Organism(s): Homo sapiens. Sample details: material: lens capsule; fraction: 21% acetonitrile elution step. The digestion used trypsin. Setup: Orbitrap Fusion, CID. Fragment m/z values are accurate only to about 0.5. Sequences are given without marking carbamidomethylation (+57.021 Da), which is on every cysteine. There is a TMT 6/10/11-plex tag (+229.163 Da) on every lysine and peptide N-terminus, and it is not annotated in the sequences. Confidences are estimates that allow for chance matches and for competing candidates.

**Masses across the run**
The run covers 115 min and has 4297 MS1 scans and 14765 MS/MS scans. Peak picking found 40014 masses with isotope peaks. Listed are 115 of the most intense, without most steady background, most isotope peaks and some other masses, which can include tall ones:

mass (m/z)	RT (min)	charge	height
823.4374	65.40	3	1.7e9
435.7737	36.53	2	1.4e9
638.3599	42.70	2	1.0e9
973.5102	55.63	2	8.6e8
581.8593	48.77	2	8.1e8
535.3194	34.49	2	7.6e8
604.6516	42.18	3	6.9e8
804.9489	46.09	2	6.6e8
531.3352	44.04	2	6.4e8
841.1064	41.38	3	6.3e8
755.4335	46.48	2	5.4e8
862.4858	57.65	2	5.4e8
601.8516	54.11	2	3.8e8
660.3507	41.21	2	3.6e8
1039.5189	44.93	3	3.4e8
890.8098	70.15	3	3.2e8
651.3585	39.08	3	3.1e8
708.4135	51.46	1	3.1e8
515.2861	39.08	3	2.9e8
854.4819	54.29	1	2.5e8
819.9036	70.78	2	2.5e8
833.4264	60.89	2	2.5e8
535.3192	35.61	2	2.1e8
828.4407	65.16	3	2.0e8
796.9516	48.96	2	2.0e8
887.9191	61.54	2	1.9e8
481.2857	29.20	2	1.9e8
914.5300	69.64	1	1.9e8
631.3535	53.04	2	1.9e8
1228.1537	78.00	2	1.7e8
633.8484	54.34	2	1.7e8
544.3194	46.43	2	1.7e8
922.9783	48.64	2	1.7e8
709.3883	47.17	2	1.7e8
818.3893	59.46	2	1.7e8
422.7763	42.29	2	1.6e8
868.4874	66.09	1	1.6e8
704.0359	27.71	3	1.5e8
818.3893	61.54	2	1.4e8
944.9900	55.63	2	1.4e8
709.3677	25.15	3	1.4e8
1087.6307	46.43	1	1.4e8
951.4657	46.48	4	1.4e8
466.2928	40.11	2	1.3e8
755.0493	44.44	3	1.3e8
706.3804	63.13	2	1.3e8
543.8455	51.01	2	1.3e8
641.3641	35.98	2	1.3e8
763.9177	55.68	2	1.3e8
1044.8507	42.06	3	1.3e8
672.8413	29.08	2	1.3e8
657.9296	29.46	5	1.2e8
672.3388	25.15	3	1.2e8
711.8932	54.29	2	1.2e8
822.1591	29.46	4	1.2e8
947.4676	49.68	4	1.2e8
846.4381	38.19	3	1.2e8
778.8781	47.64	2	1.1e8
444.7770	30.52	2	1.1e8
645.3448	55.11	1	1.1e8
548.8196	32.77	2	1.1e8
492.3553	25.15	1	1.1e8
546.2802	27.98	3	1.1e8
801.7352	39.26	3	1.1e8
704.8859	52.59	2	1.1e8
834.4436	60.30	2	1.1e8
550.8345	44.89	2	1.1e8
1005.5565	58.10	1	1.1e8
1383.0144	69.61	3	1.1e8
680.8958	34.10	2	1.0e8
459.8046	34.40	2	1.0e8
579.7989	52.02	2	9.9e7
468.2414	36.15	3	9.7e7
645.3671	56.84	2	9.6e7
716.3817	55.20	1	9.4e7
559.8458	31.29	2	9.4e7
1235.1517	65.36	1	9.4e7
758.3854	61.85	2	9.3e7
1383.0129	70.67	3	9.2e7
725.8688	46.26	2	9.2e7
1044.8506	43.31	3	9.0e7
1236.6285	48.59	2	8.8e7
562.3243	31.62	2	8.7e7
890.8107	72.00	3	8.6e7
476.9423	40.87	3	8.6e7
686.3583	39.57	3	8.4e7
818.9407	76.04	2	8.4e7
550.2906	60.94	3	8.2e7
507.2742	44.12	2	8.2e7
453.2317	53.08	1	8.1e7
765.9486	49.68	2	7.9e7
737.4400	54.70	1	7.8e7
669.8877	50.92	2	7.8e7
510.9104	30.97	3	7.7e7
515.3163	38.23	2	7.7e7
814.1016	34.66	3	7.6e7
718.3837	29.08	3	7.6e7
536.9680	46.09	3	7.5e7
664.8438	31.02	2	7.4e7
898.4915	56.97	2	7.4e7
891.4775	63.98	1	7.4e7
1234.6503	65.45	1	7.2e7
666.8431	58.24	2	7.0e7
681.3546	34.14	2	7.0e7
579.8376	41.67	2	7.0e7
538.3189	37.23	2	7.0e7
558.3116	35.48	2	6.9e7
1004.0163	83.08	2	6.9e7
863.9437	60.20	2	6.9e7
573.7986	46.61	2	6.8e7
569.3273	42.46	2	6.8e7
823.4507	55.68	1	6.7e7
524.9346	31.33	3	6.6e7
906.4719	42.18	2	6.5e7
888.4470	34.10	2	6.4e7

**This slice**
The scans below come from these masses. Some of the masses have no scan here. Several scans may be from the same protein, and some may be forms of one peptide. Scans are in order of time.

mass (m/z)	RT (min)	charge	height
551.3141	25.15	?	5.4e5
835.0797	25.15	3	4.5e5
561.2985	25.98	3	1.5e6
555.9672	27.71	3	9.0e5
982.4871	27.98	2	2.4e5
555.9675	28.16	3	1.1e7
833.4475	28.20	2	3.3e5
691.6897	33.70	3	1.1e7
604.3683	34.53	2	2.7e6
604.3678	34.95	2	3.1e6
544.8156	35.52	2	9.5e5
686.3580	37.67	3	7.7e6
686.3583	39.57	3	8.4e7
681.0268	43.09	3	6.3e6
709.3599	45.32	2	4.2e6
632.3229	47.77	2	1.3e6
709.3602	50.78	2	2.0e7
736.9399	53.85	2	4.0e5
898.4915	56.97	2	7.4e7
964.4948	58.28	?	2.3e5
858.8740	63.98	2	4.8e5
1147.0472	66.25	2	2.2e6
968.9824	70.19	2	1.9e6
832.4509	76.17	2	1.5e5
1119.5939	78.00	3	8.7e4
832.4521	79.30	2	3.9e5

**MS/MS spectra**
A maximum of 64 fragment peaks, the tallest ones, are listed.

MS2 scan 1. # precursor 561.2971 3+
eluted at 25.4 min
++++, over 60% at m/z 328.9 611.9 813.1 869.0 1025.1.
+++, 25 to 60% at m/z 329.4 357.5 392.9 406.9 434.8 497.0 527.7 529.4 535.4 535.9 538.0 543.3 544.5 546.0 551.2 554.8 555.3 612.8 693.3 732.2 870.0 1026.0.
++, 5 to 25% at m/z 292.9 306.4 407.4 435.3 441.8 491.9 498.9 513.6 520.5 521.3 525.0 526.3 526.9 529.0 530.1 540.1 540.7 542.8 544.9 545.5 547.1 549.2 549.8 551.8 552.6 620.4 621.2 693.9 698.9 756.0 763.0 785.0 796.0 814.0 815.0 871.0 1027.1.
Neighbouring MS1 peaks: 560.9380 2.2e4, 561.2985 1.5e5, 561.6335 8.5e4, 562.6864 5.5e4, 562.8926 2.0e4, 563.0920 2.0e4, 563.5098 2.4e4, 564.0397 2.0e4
Interpreted peaks:
- b4++, 328.9
- y6, 611.9
- y9, 869.0
- b6, 813.1
- y11, 1025.1
- y9++, 434.8
- b9++, 535.4
- y9 isotope, 870.0
- y6 isotope, 612.8
- b5++, 357.5
- b6++, 406.9
- y11 isotope, 1026.0
- y6++, 306.4
- y5, 498.9
- b6 isotope, 814.0
- b6-NH3, 796.0
- y4, 441.8
- y8, 756.0
- b8++, 491.9
- b11++ or y13++, 620.4
- b3-NH3, 525.0
- y7, 698.9
Putative peptide: RGVDGVP(ox)GSP(ox)GPP(ox)GR
Confidence in the match: 50%
Alternatives: another sequence or form (confidence 50%)

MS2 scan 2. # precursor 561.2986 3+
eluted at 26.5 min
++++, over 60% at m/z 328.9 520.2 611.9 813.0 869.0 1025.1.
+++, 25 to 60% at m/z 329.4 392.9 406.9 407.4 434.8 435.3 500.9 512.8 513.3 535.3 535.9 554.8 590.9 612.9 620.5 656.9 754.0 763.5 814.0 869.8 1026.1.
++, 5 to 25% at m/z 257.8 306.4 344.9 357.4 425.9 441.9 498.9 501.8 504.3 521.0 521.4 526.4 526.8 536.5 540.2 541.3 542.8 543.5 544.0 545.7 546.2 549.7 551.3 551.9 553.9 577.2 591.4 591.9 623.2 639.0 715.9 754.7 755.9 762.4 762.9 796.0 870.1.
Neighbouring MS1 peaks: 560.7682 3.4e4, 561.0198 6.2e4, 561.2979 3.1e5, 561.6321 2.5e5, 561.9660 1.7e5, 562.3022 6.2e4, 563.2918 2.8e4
Interpreted peaks:
- b4++, 328.9
- y6, 611.9
- b6, 813.0
- y11, 1025.1
- y9, 869.0
- y9++, 434.8
- b9++, 535.3
- y6 isotope, 612.9
- b4, 656.9
- y11 isotope, 1026.1
- b11++ or y13++, 620.5
- b6++, 406.9
- b6 isotope, 814.0
- b14++, 754.0
- y11++, 513.3
- y9 isotope, 869.8
- y4, 441.9
- y8, 755.9
- b4-H2O, 639.0
- y5, 498.9
- y3, 344.9
- b6-NH3, 796.0
- b2-NH3 or y9-H2O++, 425.9
- b5++, 357.4
- y6++, 306.4
Putative peptide: RGVDGVP(ox)GSP(ox)GPP(ox)GR
Confidence in the match: 45%
Alternatives: RGVDGVP(ox)GSPGP(ox)P(ox)GR (confidence 5%); another sequence or form (confidence 50%)

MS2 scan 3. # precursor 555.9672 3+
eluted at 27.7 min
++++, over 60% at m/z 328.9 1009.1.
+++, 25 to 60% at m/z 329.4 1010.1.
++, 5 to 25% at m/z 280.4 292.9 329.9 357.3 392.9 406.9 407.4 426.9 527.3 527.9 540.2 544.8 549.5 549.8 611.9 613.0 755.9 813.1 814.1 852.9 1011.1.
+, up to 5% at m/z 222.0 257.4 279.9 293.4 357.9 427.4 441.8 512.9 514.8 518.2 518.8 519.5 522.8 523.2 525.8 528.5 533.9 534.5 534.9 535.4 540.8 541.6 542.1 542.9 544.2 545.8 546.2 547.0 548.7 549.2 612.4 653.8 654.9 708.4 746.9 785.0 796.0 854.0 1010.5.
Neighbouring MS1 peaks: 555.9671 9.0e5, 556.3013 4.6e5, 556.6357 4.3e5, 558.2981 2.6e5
Interpreted peaks: no ion series assigned
Putative peptide: no confident match

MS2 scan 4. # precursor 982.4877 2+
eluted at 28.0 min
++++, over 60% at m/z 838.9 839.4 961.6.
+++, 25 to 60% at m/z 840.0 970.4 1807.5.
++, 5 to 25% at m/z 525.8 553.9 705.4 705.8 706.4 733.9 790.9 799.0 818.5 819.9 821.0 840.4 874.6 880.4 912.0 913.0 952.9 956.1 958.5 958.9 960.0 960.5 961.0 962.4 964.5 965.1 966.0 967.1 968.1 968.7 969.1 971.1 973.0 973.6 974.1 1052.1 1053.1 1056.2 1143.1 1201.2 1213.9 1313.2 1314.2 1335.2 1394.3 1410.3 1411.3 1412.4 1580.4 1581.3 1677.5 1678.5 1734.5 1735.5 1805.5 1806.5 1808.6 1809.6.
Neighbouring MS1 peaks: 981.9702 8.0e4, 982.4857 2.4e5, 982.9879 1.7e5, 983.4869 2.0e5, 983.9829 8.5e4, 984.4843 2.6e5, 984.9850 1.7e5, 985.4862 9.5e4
Interpreted peaks:
- y19++, 839.4
- y10, 912.0
- b10, 1052.1
- y11, 969.1
- y16, 1410.3
- y18, 1580.4
- y16 isotope, 1411.3
- b4, 553.9
- y19, 1677.5
- y19 isotope, 1678.5
- y18 isotope, 1581.3
- prec-H2O++, 973.0
- y10 isotope, 913.0
- y16++, 705.8
- y17++, 733.9
- b13, 1335.2
- b10 isotope, 1053.1
- a9, 967.1
- y12, 1056.2
- y15, 1313.2
- y13, 1143.1
- y9, 799.0
Putative peptide: GPP(ox)GPP(ox)GSSGP(ox)P(ox)GPAGATGR
Confidence in the match: 55%
Alternatives: GPP(ox)GPP(ox)GSSGPP(ox)GP(ox)AGATGR (confidence 10%); another sequence or form (confidence 35%)

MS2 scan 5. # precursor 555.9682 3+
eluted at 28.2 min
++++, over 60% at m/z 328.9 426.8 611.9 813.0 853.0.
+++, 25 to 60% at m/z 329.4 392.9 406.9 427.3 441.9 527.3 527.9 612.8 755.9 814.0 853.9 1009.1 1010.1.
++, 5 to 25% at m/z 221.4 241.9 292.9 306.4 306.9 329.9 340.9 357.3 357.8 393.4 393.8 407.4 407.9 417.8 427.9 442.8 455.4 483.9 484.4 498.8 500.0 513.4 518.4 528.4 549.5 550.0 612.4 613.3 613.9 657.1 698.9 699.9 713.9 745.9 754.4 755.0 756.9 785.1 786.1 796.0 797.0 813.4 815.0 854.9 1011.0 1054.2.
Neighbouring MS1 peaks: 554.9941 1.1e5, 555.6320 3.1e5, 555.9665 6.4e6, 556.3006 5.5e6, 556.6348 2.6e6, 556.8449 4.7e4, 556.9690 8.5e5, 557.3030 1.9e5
Interpreted peaks:
- b4++, 328.9
- b6, 813.0
- y9, 853.0
- y6, 611.9
- y9++, 426.8
- y11, 1009.1
- b6++, 406.9
- b9++, 527.3
- y9 isotope, 853.9
- y8, 755.9
- y11 isotope, 1010.1
- y4, 441.9
- b5++, 357.3
- a6, 785.1
- y5, 498.8
- y6++, 306.4
- prec-H2O+++, 550.0
- y7, 698.9
- b11++ or y13++, 612.4
- b6-NH3, 796.0
- b8++, 483.9
- b7++, 455.4
- b5, 713.9
- y8 isotope, 756.9
- b9-H2O++, 518.4
- y4++, 221.4
- b4, 657.1
- y5 isotope, 500.0
- b9, 1054.2
- b14++, 745.9
- b6-NH3 isotope, 797.0
- y7 isotope, 699.9
- y9-H2O++, 417.8
Putative peptide: RGVDGVPGSP(ox)GPP(ox)GR
Confidence in the match: 85%
Alternatives: another sequence or form (confidence 15%)

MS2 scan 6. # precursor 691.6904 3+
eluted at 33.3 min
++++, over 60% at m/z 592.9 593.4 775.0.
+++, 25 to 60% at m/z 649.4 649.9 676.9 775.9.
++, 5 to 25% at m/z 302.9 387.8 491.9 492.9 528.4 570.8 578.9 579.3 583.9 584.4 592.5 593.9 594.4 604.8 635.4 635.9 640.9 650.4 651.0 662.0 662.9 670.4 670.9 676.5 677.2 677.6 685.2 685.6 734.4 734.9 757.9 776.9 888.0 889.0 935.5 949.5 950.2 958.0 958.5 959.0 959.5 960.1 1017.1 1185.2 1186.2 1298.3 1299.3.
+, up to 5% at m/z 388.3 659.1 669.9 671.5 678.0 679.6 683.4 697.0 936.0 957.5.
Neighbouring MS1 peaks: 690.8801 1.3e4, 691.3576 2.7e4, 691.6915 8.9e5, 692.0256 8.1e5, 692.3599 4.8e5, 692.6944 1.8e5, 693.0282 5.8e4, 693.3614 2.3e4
Interpreted peaks:
- y7, 775.0
- b10++, 592.9
- y7 isotope, 775.9
- b11++, 649.4
- y8, 888.0
- y6, 662.0
- y8 isotope, 889.0
- b10, 1185.2
- b13++, 734.4
- y5, 604.8
- b10 isotope, 1186.2
- b17++, 950.2
- prec-H2O+++, 685.6
- y6 isotope, 662.9
- y7++, 387.8
- b11, 1298.3
- y9, 1017.1
- b9++, 528.4
- y4, 491.9
- b11 isotope, 1299.3
- y7-NH3, 757.9
- y5++, 302.9
Putative peptide: GRP(ox)GTP(ox)GTAEIP(ox)GP(ox)P(ox)GFR
Confidence in the match: 35%
Alternatives: another sequence or form (confidence 65%)

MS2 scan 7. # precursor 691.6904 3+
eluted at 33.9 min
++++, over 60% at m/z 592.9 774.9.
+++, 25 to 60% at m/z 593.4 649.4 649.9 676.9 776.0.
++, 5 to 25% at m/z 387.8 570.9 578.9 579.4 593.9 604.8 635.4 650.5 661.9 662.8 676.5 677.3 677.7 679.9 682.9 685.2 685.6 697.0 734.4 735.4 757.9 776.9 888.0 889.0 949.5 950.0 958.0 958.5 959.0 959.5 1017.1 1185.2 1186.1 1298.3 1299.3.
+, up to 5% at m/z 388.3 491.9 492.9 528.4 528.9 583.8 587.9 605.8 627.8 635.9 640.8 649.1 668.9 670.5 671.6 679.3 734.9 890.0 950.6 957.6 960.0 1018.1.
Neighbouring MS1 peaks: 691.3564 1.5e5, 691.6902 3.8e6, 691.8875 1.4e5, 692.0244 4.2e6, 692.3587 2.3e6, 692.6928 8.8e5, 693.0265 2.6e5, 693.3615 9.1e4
Interpreted peaks:
- y7, 774.9
- b10++, 592.9
- b11++, 649.4
- y7 isotope, 776.0
- y8, 888.0
- b10, 1185.2
- y6, 661.9
- y8 isotope, 889.0
- b13++, 734.4
- b11, 1298.3
- b10 isotope, 1186.1
- b11 isotope, 1299.3
- y13++, 679.9
- y5, 604.8
- y6 isotope, 662.8
- y9, 1017.1
- y4, 491.9
- b9++, 528.4
- y9 isotope, 1018.1
Putative peptide: GRP(ox)GTP(ox)GTAEIP(ox)GP(ox)P(ox)GFR
Confidence in the match: 65%
Alternatives: another sequence or form (confidence 35%)

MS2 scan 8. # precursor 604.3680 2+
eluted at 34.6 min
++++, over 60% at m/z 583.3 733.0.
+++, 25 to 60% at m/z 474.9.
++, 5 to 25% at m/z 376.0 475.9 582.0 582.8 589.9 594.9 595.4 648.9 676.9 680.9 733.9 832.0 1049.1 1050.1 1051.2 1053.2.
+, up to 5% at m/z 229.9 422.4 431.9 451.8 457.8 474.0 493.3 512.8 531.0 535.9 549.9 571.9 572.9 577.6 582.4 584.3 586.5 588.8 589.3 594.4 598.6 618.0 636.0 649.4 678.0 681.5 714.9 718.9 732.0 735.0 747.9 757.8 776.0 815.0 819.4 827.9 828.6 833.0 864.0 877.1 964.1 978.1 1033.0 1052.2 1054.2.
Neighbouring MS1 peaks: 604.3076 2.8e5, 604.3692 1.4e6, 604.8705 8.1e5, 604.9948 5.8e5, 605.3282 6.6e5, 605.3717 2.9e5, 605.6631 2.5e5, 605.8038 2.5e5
Interpreted peaks:
- b5, 733.0
- y2, 474.9
- b5 isotope, 733.9
- y2 isotope, 475.9
- prec-H2O++, 594.9
- y4, 676.9
- y3, 589.9
- b6, 832.0
- y1, 376.0
- y6, 877.1
- b3, 531.0
- y5, 776.0
- b4, 618.0
- b6 isotope, 833.0
- b6-NH3, 815.0
- y3-NH3, 572.9
- b5-H2O, 714.9
- y4 isotope, 678.0
Putative peptide: TTVSN(deam)VK
Confidence in the match: 95%

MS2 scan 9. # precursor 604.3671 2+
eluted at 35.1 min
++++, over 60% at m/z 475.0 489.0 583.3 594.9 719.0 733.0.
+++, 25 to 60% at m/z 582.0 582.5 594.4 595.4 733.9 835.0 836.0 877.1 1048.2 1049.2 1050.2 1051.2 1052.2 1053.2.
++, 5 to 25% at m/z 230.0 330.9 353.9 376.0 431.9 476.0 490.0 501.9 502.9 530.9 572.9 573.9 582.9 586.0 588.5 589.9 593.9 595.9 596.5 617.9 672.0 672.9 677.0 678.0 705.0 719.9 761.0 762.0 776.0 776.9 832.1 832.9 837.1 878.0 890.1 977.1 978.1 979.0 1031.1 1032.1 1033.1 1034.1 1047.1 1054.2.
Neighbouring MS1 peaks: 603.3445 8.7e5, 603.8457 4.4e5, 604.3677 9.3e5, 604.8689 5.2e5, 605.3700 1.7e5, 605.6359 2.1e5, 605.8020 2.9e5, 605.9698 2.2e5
Same precursor as scan 8. Recurring here: scan 8's b5, b6, y1, y2, y3, y4, y5 and y6.
Interpreted peaks:
- b5, 733.0
- y2, 475.0
- prec-H2O++, 594.9
- b5 isotope, 733.9
- y6, 877.1
- y6 isotope, 878.0
- y4, 677.0
- y1, 376.0
- y3, 589.9
- y2 isotope, 476.0
- y3-NH3, 572.9
- b3, 530.9
- y5, 776.0
- b2, 431.9
- b6, 832.1
- b1, 330.9
- a3, 502.9
- y4 isotope, 678.0
- y3-NH3 isotope, 573.9
- y5 isotope, 776.9
- b6 isotope, 832.9
- b4, 617.9
Putative peptide: TTVSN(deam)VK
Confidence in the match: 95%

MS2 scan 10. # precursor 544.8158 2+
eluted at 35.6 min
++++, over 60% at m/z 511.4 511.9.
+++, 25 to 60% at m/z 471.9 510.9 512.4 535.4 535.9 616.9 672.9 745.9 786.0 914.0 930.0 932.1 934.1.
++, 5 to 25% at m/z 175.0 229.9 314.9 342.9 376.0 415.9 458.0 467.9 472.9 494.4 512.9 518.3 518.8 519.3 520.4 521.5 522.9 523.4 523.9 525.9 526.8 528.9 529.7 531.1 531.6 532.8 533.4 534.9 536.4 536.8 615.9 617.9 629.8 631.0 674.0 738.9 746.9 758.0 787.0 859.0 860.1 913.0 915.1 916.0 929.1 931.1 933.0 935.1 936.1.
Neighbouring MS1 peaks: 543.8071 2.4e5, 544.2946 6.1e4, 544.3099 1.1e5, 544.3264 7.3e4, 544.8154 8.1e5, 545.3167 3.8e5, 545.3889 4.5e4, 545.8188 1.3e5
Interpreted peaks:
- y6, 616.9
- b6, 786.0
- b7, 914.0
- b5, 672.9
- prec-H2O++, 535.4
- b3-H2O, 510.9
- y7, 745.9
- b2, 471.9
- b7 isotope, 915.1
- b6 isotope, 787.0
- b5 isotope, 674.0
- y7 isotope, 746.9
- b1, 342.9
- y6 isotope, 617.9
- b3, 528.9
- a6, 758.0
- b4, 615.9
- a1, 314.9
- y3, 415.9
Putative peptide: LEGSGLQR
Confidence in the match: 95%

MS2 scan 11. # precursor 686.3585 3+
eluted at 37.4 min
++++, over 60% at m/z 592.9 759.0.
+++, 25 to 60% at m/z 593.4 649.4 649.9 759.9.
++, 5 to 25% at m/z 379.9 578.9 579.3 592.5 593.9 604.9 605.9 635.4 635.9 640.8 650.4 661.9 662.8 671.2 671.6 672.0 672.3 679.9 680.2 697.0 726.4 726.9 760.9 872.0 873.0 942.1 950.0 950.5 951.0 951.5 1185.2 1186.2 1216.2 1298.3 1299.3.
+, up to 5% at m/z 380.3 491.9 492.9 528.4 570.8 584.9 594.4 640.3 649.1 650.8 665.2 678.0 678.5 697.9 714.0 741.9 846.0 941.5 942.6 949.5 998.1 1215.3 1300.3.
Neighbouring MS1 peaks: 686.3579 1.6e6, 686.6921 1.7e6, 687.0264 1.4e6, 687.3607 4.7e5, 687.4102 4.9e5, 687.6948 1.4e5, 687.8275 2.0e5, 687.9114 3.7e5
Interpreted peaks:
- y7, 759.0
- b10++, 592.9
- y7 isotope, 759.9
- b11++, 649.4
- y8, 872.0
- y6, 661.9
- y13++, 672.0
- b10, 1185.2
- prec-H2O+++, 680.2
- y7++, 379.9
- b10 isotope, 1186.2
- y5, 604.9
- y8 isotope, 873.0
- b11, 1298.3
- b11 isotope, 1299.3
- y6 isotope, 662.8
- b13++, 726.4
- y4, 491.9
- b17++, 941.5
Putative peptide: GRP(ox)GTP(ox)GTAEIPGP(ox)P(ox)GFR
Confidence in the match: 60%
Alternatives: GRP(ox)GTP(ox)GTAEIP(ox)GPP(ox)GFR (confidence 5%); another sequence or form (confidence 35%)

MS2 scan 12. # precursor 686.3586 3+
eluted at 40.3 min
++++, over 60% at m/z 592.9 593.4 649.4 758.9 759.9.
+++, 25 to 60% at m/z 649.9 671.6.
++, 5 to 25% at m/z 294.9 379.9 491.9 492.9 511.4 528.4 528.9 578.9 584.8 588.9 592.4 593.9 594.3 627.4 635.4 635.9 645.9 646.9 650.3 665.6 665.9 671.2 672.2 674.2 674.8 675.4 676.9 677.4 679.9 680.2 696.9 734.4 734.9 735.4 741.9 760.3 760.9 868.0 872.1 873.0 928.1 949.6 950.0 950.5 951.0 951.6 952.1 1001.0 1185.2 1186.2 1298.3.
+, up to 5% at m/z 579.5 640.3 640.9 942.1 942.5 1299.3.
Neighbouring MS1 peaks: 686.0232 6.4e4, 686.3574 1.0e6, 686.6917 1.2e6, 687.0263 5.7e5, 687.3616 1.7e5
Interpreted peaks:
- y7, 758.9
- b10++, 592.9
- y7 isotope, 759.9
- b11++, 649.4
- y8, 872.1
- b13++, 734.9
- y6, 645.9
- prec-H2O+++, 680.2
- b9++, 528.4
- b10, 1185.2
- y9, 1001.0
- y5, 588.9
- b11, 1298.3
- y4, 491.9
- y7++, 379.9
- y5++, 294.9
- b11 isotope, 1299.3
Putative peptide: GRP(ox)GTP(ox)GTAEIP(ox)GPP(ox)GFR
Confidence in the match: 60%
Alternatives: another sequence or form (confidence 40%)

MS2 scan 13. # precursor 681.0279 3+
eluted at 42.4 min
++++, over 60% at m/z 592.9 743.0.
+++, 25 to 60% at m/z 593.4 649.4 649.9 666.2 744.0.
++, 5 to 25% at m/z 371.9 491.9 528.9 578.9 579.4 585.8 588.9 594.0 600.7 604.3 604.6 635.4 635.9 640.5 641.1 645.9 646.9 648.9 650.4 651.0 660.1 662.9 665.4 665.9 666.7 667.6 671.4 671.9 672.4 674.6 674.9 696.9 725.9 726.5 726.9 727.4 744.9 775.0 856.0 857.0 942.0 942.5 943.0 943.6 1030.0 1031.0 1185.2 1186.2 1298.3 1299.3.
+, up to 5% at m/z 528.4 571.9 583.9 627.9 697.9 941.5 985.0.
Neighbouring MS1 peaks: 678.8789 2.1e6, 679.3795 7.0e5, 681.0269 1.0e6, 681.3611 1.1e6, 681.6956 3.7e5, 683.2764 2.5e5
Interpreted peaks: no ion series assigned
Putative peptide: unknown

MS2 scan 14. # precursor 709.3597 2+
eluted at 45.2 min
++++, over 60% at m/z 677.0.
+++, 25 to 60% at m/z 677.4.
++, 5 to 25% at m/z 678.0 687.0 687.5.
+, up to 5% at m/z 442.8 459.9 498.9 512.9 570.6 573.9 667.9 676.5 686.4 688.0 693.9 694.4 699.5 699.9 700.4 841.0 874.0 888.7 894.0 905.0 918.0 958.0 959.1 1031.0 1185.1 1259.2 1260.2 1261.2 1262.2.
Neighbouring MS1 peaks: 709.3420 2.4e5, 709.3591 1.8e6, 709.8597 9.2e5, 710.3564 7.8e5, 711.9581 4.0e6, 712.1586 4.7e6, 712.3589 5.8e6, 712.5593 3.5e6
Interpreted peaks:
- prec-H2O++, 699.9
- b8, 958.0
- b3, 512.9
- y9, 905.0
- b8 isotope, 959.1
Putative peptide: GPEGAM(ox)GLPGMR
Confidence in the match: 90%

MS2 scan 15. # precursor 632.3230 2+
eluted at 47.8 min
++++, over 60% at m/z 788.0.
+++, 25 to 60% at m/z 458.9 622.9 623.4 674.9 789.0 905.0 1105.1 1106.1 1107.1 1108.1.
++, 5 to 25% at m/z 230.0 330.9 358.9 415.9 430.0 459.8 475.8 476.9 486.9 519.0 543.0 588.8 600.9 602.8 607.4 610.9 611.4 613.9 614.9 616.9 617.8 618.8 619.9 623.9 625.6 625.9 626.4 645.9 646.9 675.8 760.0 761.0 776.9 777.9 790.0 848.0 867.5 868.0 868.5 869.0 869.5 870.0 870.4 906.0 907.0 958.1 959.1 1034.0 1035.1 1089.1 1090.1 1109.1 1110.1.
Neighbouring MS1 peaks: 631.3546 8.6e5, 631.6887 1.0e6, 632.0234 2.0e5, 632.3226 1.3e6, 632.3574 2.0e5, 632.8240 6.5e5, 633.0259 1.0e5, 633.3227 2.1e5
Interpreted peaks:
- b6, 788.0
- y9, 905.0
- a3, 458.9
- b6 isotope, 789.0
- b5, 674.9
- prec-H2O++, 622.9
- y9 isotope, 906.0
- b9, 1089.1
- y7-NH3, 760.0
- y4, 475.8
- b4, 617.8
- y7, 776.9
- b1, 358.9
- b3, 486.9
- b5 isotope, 675.8
- y6, 645.9
- b2, 415.9
- b9 isotope, 1090.1
- b8, 958.1
- y7-NH3 isotope, 761.0
- y8, 848.0
- y5, 588.8
- y7 isotope, 777.9
- b4-NH3, 600.9
- a1, 330.9
- b4 isotope, 618.8
- y4 isotope, 476.9
- b8 isotope, 959.1
Putative peptide: EGAMGLP(ox)GMR
Confidence in the match: 90%
Alternatives: EGAMGLPGM(ox)R (confidence 10%)

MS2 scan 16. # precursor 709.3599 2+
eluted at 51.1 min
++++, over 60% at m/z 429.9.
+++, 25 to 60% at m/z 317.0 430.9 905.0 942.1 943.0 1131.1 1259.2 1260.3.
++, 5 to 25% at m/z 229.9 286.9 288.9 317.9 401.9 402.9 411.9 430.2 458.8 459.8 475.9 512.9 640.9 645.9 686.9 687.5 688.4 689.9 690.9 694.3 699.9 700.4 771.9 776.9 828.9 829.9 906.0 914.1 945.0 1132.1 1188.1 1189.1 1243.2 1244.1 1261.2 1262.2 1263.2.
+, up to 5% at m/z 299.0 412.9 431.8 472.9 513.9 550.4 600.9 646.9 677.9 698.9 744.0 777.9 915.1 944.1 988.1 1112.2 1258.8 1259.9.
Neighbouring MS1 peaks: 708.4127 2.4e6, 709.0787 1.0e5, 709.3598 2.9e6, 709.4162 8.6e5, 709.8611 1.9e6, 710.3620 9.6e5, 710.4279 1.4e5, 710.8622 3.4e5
Compared with scan 15, the neutral mass is about 154.07 Da heavier. Shared peaks include that scan's y4, y6, y7 and y9. Shifted by that mass: that scan's b1 to 512.9 (b3 here), b3 to 640.9 (b5 here), b4 to 771.9 (b6 here), b5 to 828.9 (b7 here), b6 to 942.1 (b8 here).
Interpreted peaks:
- b8, 942.1
- y9, 905.0
- b8 isotope, 943.0
- y11, 1131.1
- b7, 828.9
- y4-NH3, 458.8
- prec-H2O++, 699.9
- b3, 512.9
- b11, 1243.2
- y9 isotope, 906.0
- y11 isotope, 1132.1
- y6, 645.9
- y4, 475.9
- b5, 640.9
- b6, 771.9
- y7, 776.9
- b11 isotope, 1244.1
- y4-NH3 isotope, 459.8
- b7 isotope, 829.9
- b1, 286.9
- a6, 744.0
- y7 isotope, 777.9
- b3 isotope, 513.9
- y6 isotope, 646.9
Putative peptide: GPEGAMGLPGM(ox)R
Confidence in the match: 85%
Alternatives: GPEGAMGLP(ox)GMR (confidence 10%)

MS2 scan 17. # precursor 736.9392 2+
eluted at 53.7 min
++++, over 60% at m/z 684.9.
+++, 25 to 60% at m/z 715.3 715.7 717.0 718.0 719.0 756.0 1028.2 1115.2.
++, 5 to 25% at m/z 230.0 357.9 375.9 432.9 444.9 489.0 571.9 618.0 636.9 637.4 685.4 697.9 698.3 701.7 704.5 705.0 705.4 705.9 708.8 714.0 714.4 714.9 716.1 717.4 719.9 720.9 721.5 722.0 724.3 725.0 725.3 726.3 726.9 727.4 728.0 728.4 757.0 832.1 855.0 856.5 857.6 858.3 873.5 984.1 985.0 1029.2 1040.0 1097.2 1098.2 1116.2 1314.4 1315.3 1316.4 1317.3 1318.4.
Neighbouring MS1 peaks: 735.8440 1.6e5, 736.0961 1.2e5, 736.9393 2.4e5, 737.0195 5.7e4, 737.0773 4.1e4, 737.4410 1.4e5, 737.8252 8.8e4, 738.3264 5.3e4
Interpreted peaks:
- y4, 717.0
- b5, 756.0
- y7, 1028.2
- y8, 1115.2
- prec-H2O++, 727.4
- y2, 489.0
- b5 isotope, 757.0
- b7, 984.1
- b2, 444.9
- y8 isotope, 1116.2
- b1, 357.9
- y1, 375.9
- y3, 618.0
- b7 isotope, 985.0
- y7 isotope, 1029.2
- b8, 1097.2
- y5, 832.1
Putative peptide: QSPVDVELK
Confidence in the match: 98%

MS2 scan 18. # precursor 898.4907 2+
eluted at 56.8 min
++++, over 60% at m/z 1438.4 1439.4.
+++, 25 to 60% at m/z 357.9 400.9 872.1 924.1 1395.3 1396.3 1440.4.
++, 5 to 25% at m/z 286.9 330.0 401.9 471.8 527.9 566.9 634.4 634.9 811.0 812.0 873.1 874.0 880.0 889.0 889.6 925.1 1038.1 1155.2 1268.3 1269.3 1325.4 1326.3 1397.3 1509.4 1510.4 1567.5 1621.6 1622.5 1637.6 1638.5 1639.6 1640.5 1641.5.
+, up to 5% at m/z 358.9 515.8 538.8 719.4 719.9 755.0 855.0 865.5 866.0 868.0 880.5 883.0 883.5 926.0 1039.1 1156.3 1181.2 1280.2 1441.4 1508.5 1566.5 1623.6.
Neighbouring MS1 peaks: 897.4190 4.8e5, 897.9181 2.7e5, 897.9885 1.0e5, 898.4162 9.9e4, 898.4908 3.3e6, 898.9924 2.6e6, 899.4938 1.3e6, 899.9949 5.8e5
Interpreted peaks:
- y14, 1438.4
- y14 isotope, 1439.4
- b13, 1395.3
- b8, 924.1
- y8, 872.1
- b13 isotope, 1396.3
- b2, 357.9
- y3, 400.9
- b8 isotope, 925.1
- y8 isotope, 873.1
- y12, 1268.3
- a2, 330.0
- y12++, 634.4
- y12 isotope, 1269.3
- b4, 527.9
- b15, 1621.6
- b7, 811.0
- prec-H2O++, 889.0
- y13, 1325.4
- b15 isotope, 1622.5
- y15, 1509.4
- b1, 286.9
- y3 isotope, 401.9
- y11, 1155.2
- y13 isotope, 1326.3
- y15 isotope, 1510.4
- b7 isotope, 812.0
- b2 isotope, 358.9
- b14, 1508.5
- y11 isotope, 1156.3
- b12, 1280.2
- b11, 1181.2
- y4, 515.8
Putative peptide: GAP(ox)GP(ox)P(ox)GLP(ox)GSVDLLR
Confidence in the match: 75%
Alternatives: another sequence or form (confidence 25%)

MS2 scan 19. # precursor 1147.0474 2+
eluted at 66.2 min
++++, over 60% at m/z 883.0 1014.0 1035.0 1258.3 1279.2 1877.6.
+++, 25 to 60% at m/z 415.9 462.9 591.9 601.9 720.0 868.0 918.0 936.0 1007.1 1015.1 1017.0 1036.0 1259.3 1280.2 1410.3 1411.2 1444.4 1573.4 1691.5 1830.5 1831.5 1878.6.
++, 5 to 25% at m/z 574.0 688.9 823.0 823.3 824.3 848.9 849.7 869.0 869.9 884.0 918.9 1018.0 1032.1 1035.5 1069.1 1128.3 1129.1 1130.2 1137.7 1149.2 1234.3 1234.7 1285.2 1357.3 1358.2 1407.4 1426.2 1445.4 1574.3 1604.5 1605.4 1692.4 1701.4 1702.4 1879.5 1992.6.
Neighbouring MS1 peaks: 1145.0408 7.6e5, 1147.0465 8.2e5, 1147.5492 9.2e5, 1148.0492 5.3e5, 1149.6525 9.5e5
Interpreted peaks:
- y6, 1014.0
- y5, 883.0
- b8, 1035.0
- y8, 1258.3
- b10, 1279.2
- y14, 1877.6
- b2, 415.9
- b7, 936.0
- b11, 1410.3
- y14 isotope, 1878.6
- y8 isotope, 1259.3
- b11 isotope, 1411.2
- y12, 1691.5
- y4, 720.0
- b4, 601.9
- b12, 1573.4
- y2, 462.9
- b14, 1830.5
- y10, 1444.4
- b8-H2O, 1017.0
- b10 isotope, 1280.2
- y6 isotope, 1015.1
- b7-H2O, 918.0
- y3, 591.9
- b14 isotope, 1831.5
- y12 isotope, 1692.4
- y5 isotope, 884.0
- y7-NH3, 1128.3
- y10 isotope, 1445.4
- b13, 1701.4
- y11, 1604.5
- a4, 574.0
- y9, 1357.3
- b6, 848.9
- y15, 1992.6
- b8-H2O isotope, 1018.0
- y9 isotope, 1358.2
- b5, 688.9
- y7-NH3 isotope, 1129.1
- b13 isotope, 1702.4
- prec-H2O++, 1137.7
- b6 isotope, 849.7
- b12 isotope, 1574.3
- y11 isotope, 1605.4
- b7-H2O isotope, 918.9
Putative peptide: ADGESCSVLMMYQESK
Confidence in the match: 99%

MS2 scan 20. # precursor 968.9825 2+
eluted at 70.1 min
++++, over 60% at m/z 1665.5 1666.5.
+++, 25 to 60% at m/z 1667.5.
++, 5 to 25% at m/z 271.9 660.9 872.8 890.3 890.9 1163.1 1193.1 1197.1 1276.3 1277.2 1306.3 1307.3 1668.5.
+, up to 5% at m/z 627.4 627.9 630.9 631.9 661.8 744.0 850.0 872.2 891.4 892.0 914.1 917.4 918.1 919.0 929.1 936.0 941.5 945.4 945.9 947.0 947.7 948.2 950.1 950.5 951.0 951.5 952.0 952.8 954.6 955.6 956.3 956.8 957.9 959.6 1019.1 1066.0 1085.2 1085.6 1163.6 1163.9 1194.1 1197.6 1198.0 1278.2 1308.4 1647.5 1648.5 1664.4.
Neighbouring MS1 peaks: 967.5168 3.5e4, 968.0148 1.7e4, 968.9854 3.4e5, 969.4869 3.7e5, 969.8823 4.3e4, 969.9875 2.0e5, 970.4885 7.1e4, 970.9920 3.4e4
Interpreted peaks:
- b13, 1665.5
- b13 isotope, 1666.5
- b4, 660.9
- b10, 1306.3
- y2, 271.9
- y11, 1276.3
- b9, 1193.1
- y11 isotope, 1277.2
- b7, 918.1
- b4 isotope, 661.8
- y5, 630.9
- y7, 872.2
- b9 isotope, 1194.1
- y8, 1019.1
- b7 isotope, 919.0
- y6, 744.0
- b13-H2O, 1647.5
Putative peptide: TQSDAGEFQLPFDPR
Confidence in the match: 90%

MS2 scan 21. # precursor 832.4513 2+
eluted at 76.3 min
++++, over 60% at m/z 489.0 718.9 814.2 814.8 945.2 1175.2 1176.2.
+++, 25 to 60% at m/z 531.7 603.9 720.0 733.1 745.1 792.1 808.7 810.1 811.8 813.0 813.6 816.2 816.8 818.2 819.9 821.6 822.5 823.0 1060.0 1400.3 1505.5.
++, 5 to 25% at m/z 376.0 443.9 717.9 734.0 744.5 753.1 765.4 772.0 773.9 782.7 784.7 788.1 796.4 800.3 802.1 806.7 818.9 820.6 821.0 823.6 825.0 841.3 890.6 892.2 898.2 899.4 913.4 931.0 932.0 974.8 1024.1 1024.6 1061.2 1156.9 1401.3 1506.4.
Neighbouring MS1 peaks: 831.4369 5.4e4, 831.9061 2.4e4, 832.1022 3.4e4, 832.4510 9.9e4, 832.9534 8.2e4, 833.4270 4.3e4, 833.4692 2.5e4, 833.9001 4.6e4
Interpreted peaks:
- b4, 718.9
- b8, 1175.2
- b8 isotope, 1176.2
- y2, 489.0
- y6, 945.2
- prec-H2O++, 823.0
- b4 isotope, 720.0
- y4, 733.1
- b3, 603.9
- b6, 931.0
- y1, 376.0
- y4 isotope, 734.0
Putative peptide: N(deam)MQDLVEDLK
Confidence in the match: 45%
Alternatives: NMQ(deam)DLVEDLK (confidence 30%); another sequence or form (confidence 25%)

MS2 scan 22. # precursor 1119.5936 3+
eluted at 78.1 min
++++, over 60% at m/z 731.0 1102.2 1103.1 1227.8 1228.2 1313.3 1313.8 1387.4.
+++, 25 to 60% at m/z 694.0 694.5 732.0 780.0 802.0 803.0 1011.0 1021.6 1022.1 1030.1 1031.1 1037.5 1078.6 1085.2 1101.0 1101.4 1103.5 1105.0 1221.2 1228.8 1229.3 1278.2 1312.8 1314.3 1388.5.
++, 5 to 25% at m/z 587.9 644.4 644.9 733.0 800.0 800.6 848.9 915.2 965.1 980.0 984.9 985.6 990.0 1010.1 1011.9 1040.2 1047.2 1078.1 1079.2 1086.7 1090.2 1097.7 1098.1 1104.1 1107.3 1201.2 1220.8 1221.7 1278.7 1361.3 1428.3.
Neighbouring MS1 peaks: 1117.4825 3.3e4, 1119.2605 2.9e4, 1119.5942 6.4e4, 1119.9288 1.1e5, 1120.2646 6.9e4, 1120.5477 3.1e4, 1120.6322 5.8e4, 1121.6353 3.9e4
Interpreted peaks:
- y4, 731.0
- y20++, 1228.2
- b8, 1387.4
- y10, 1313.3
- b8 isotope, 1388.5
- y8, 1101.4
- b18++, 1221.2
- y5, 802.0
- b20++, 1312.8
- y4 isotope, 732.0
- b14++, 1022.1
- b15++, 1078.6
- y7, 1030.1
- y16++, 984.9
- y6, 915.2
- b21++, 1361.3
- y11, 1428.3
Putative peptide: KGEQCNIVPDNVDDIVADLAPEEK via the M+1 peak
Confidence in the match: 99%

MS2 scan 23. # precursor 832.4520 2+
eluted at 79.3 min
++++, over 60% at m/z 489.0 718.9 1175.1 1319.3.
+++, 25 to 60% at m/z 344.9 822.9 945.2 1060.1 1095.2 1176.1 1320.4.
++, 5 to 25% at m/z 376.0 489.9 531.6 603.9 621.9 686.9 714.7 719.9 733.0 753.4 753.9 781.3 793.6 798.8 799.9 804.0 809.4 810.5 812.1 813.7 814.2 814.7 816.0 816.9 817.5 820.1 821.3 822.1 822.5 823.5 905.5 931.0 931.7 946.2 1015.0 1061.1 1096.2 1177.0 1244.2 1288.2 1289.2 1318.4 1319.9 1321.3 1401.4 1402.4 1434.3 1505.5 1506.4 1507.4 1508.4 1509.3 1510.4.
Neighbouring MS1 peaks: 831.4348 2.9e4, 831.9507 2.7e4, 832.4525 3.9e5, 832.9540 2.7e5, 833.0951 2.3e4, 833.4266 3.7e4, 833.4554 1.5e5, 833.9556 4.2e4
Interpreted peaks:
- y9, 1319.3
- b8, 1175.1
- y2, 489.0
- b4, 718.9
- y6, 945.2
- b8 isotope, 1176.1
- b1, 344.9
- b7, 1060.1
- b3 or y3, 603.9
- y4, 733.0
- b4 isotope, 719.9
- b6, 931.0
- y2 isotope, 489.9
- y1, 376.0
- b9, 1288.2
- b9 isotope, 1289.2
- y6 isotope, 946.2
- b7 isotope, 1061.1
- a5, 804.0
Putative peptide: N(deam)MQDLVEDLK
Confidence in the match: 95%

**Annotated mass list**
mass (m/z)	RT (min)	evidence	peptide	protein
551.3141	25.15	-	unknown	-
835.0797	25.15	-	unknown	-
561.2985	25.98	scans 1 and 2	RGVDGVP(ox)GSP(ox)GPP(ox)GR (only a guess)	COL4A4, if the peptide is right
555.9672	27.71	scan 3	unknown	-
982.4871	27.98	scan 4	GPP(ox)GPP(ox)GSSGP(ox)P(ox)GPAGATGR (uncertain)	COL4A4, if the peptide is right
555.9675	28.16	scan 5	RGVDGVPGSP(ox)GPP(ox)GR	COL4A4
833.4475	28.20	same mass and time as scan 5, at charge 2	RGVDGVPGSP(ox)GPP(ox)GR	COL4A4
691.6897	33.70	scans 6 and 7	GRP(ox)GTP(ox)GTAEIP(ox)GP(ox)P(ox)GFR (uncertain)	COL4A4, if the peptide is right
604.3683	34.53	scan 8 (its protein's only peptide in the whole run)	TTVSN(deam)VK	GPX3 (rests on one peptide)
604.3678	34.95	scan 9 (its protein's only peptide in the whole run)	TTVSN(deam)VK	GPX3 (rests on one peptide)
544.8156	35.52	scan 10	LEGSGLQR	TGM1
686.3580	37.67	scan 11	GRP(ox)GTP(ox)GTAEIPGP(ox)P(ox)GFR (uncertain)	COL4A4, if the peptide is right
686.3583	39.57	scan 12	GRP(ox)GTP(ox)GTAEIP(ox)GPP(ox)GFR (uncertain)	COL4A4, if the peptide is right
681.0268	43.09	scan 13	unknown	-
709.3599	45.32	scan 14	GPEGAM(ox)GLPGMR	COL4A4
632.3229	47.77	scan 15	EGAMGLP(ox)GMR (site uncertain)	COL4A4
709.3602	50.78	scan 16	GPEGAMGLPGM(ox)R (site uncertain)	COL4A4
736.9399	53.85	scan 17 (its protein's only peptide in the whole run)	QSPVDVELK	CA11 (rests on one peptide)
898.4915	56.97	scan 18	GAP(ox)GP(ox)P(ox)GLP(ox)GSVDLLR (uncertain)	COL4A4, if the peptide is right
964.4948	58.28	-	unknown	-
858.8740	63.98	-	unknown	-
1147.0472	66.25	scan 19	ADGESCSVLMMYQESK	SERPINC1 of Bos taurus, a contaminant
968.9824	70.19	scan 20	TQSDAGEFQLPFDPR	TGM1
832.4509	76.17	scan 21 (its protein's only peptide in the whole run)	N(deam)MQDLVEDLK (only a guess)	KRT6C (or a close relative), a contaminant, if the peptide is right (rests on one peptide)
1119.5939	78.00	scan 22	KGEQCNIVPDNVDDIVADLAPEEK via the M+1 peak	SPON1
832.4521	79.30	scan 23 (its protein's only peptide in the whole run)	N(deam)MQDLVEDLK	KRT6C (or a close relative), a contaminant (rests on one peptide)

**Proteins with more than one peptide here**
- Scans 5, 14, 15 and 16: 3 peptides of Collagen alpha-4(IV) chain (COL4A4, P53420). These scans cover residues 1389-1400 and 1417-1431 of its 1690 residues. Scans 1, 2, 4, 6, 7, 11, 12 and 18 may belong here too.
- Scans 10 and 20: 2 peptides of Protein-glutamine gamma-glutamyltransferase K (TGM1, P22735). These scans cover residues 226-240 and 728-735 of its 817 residues.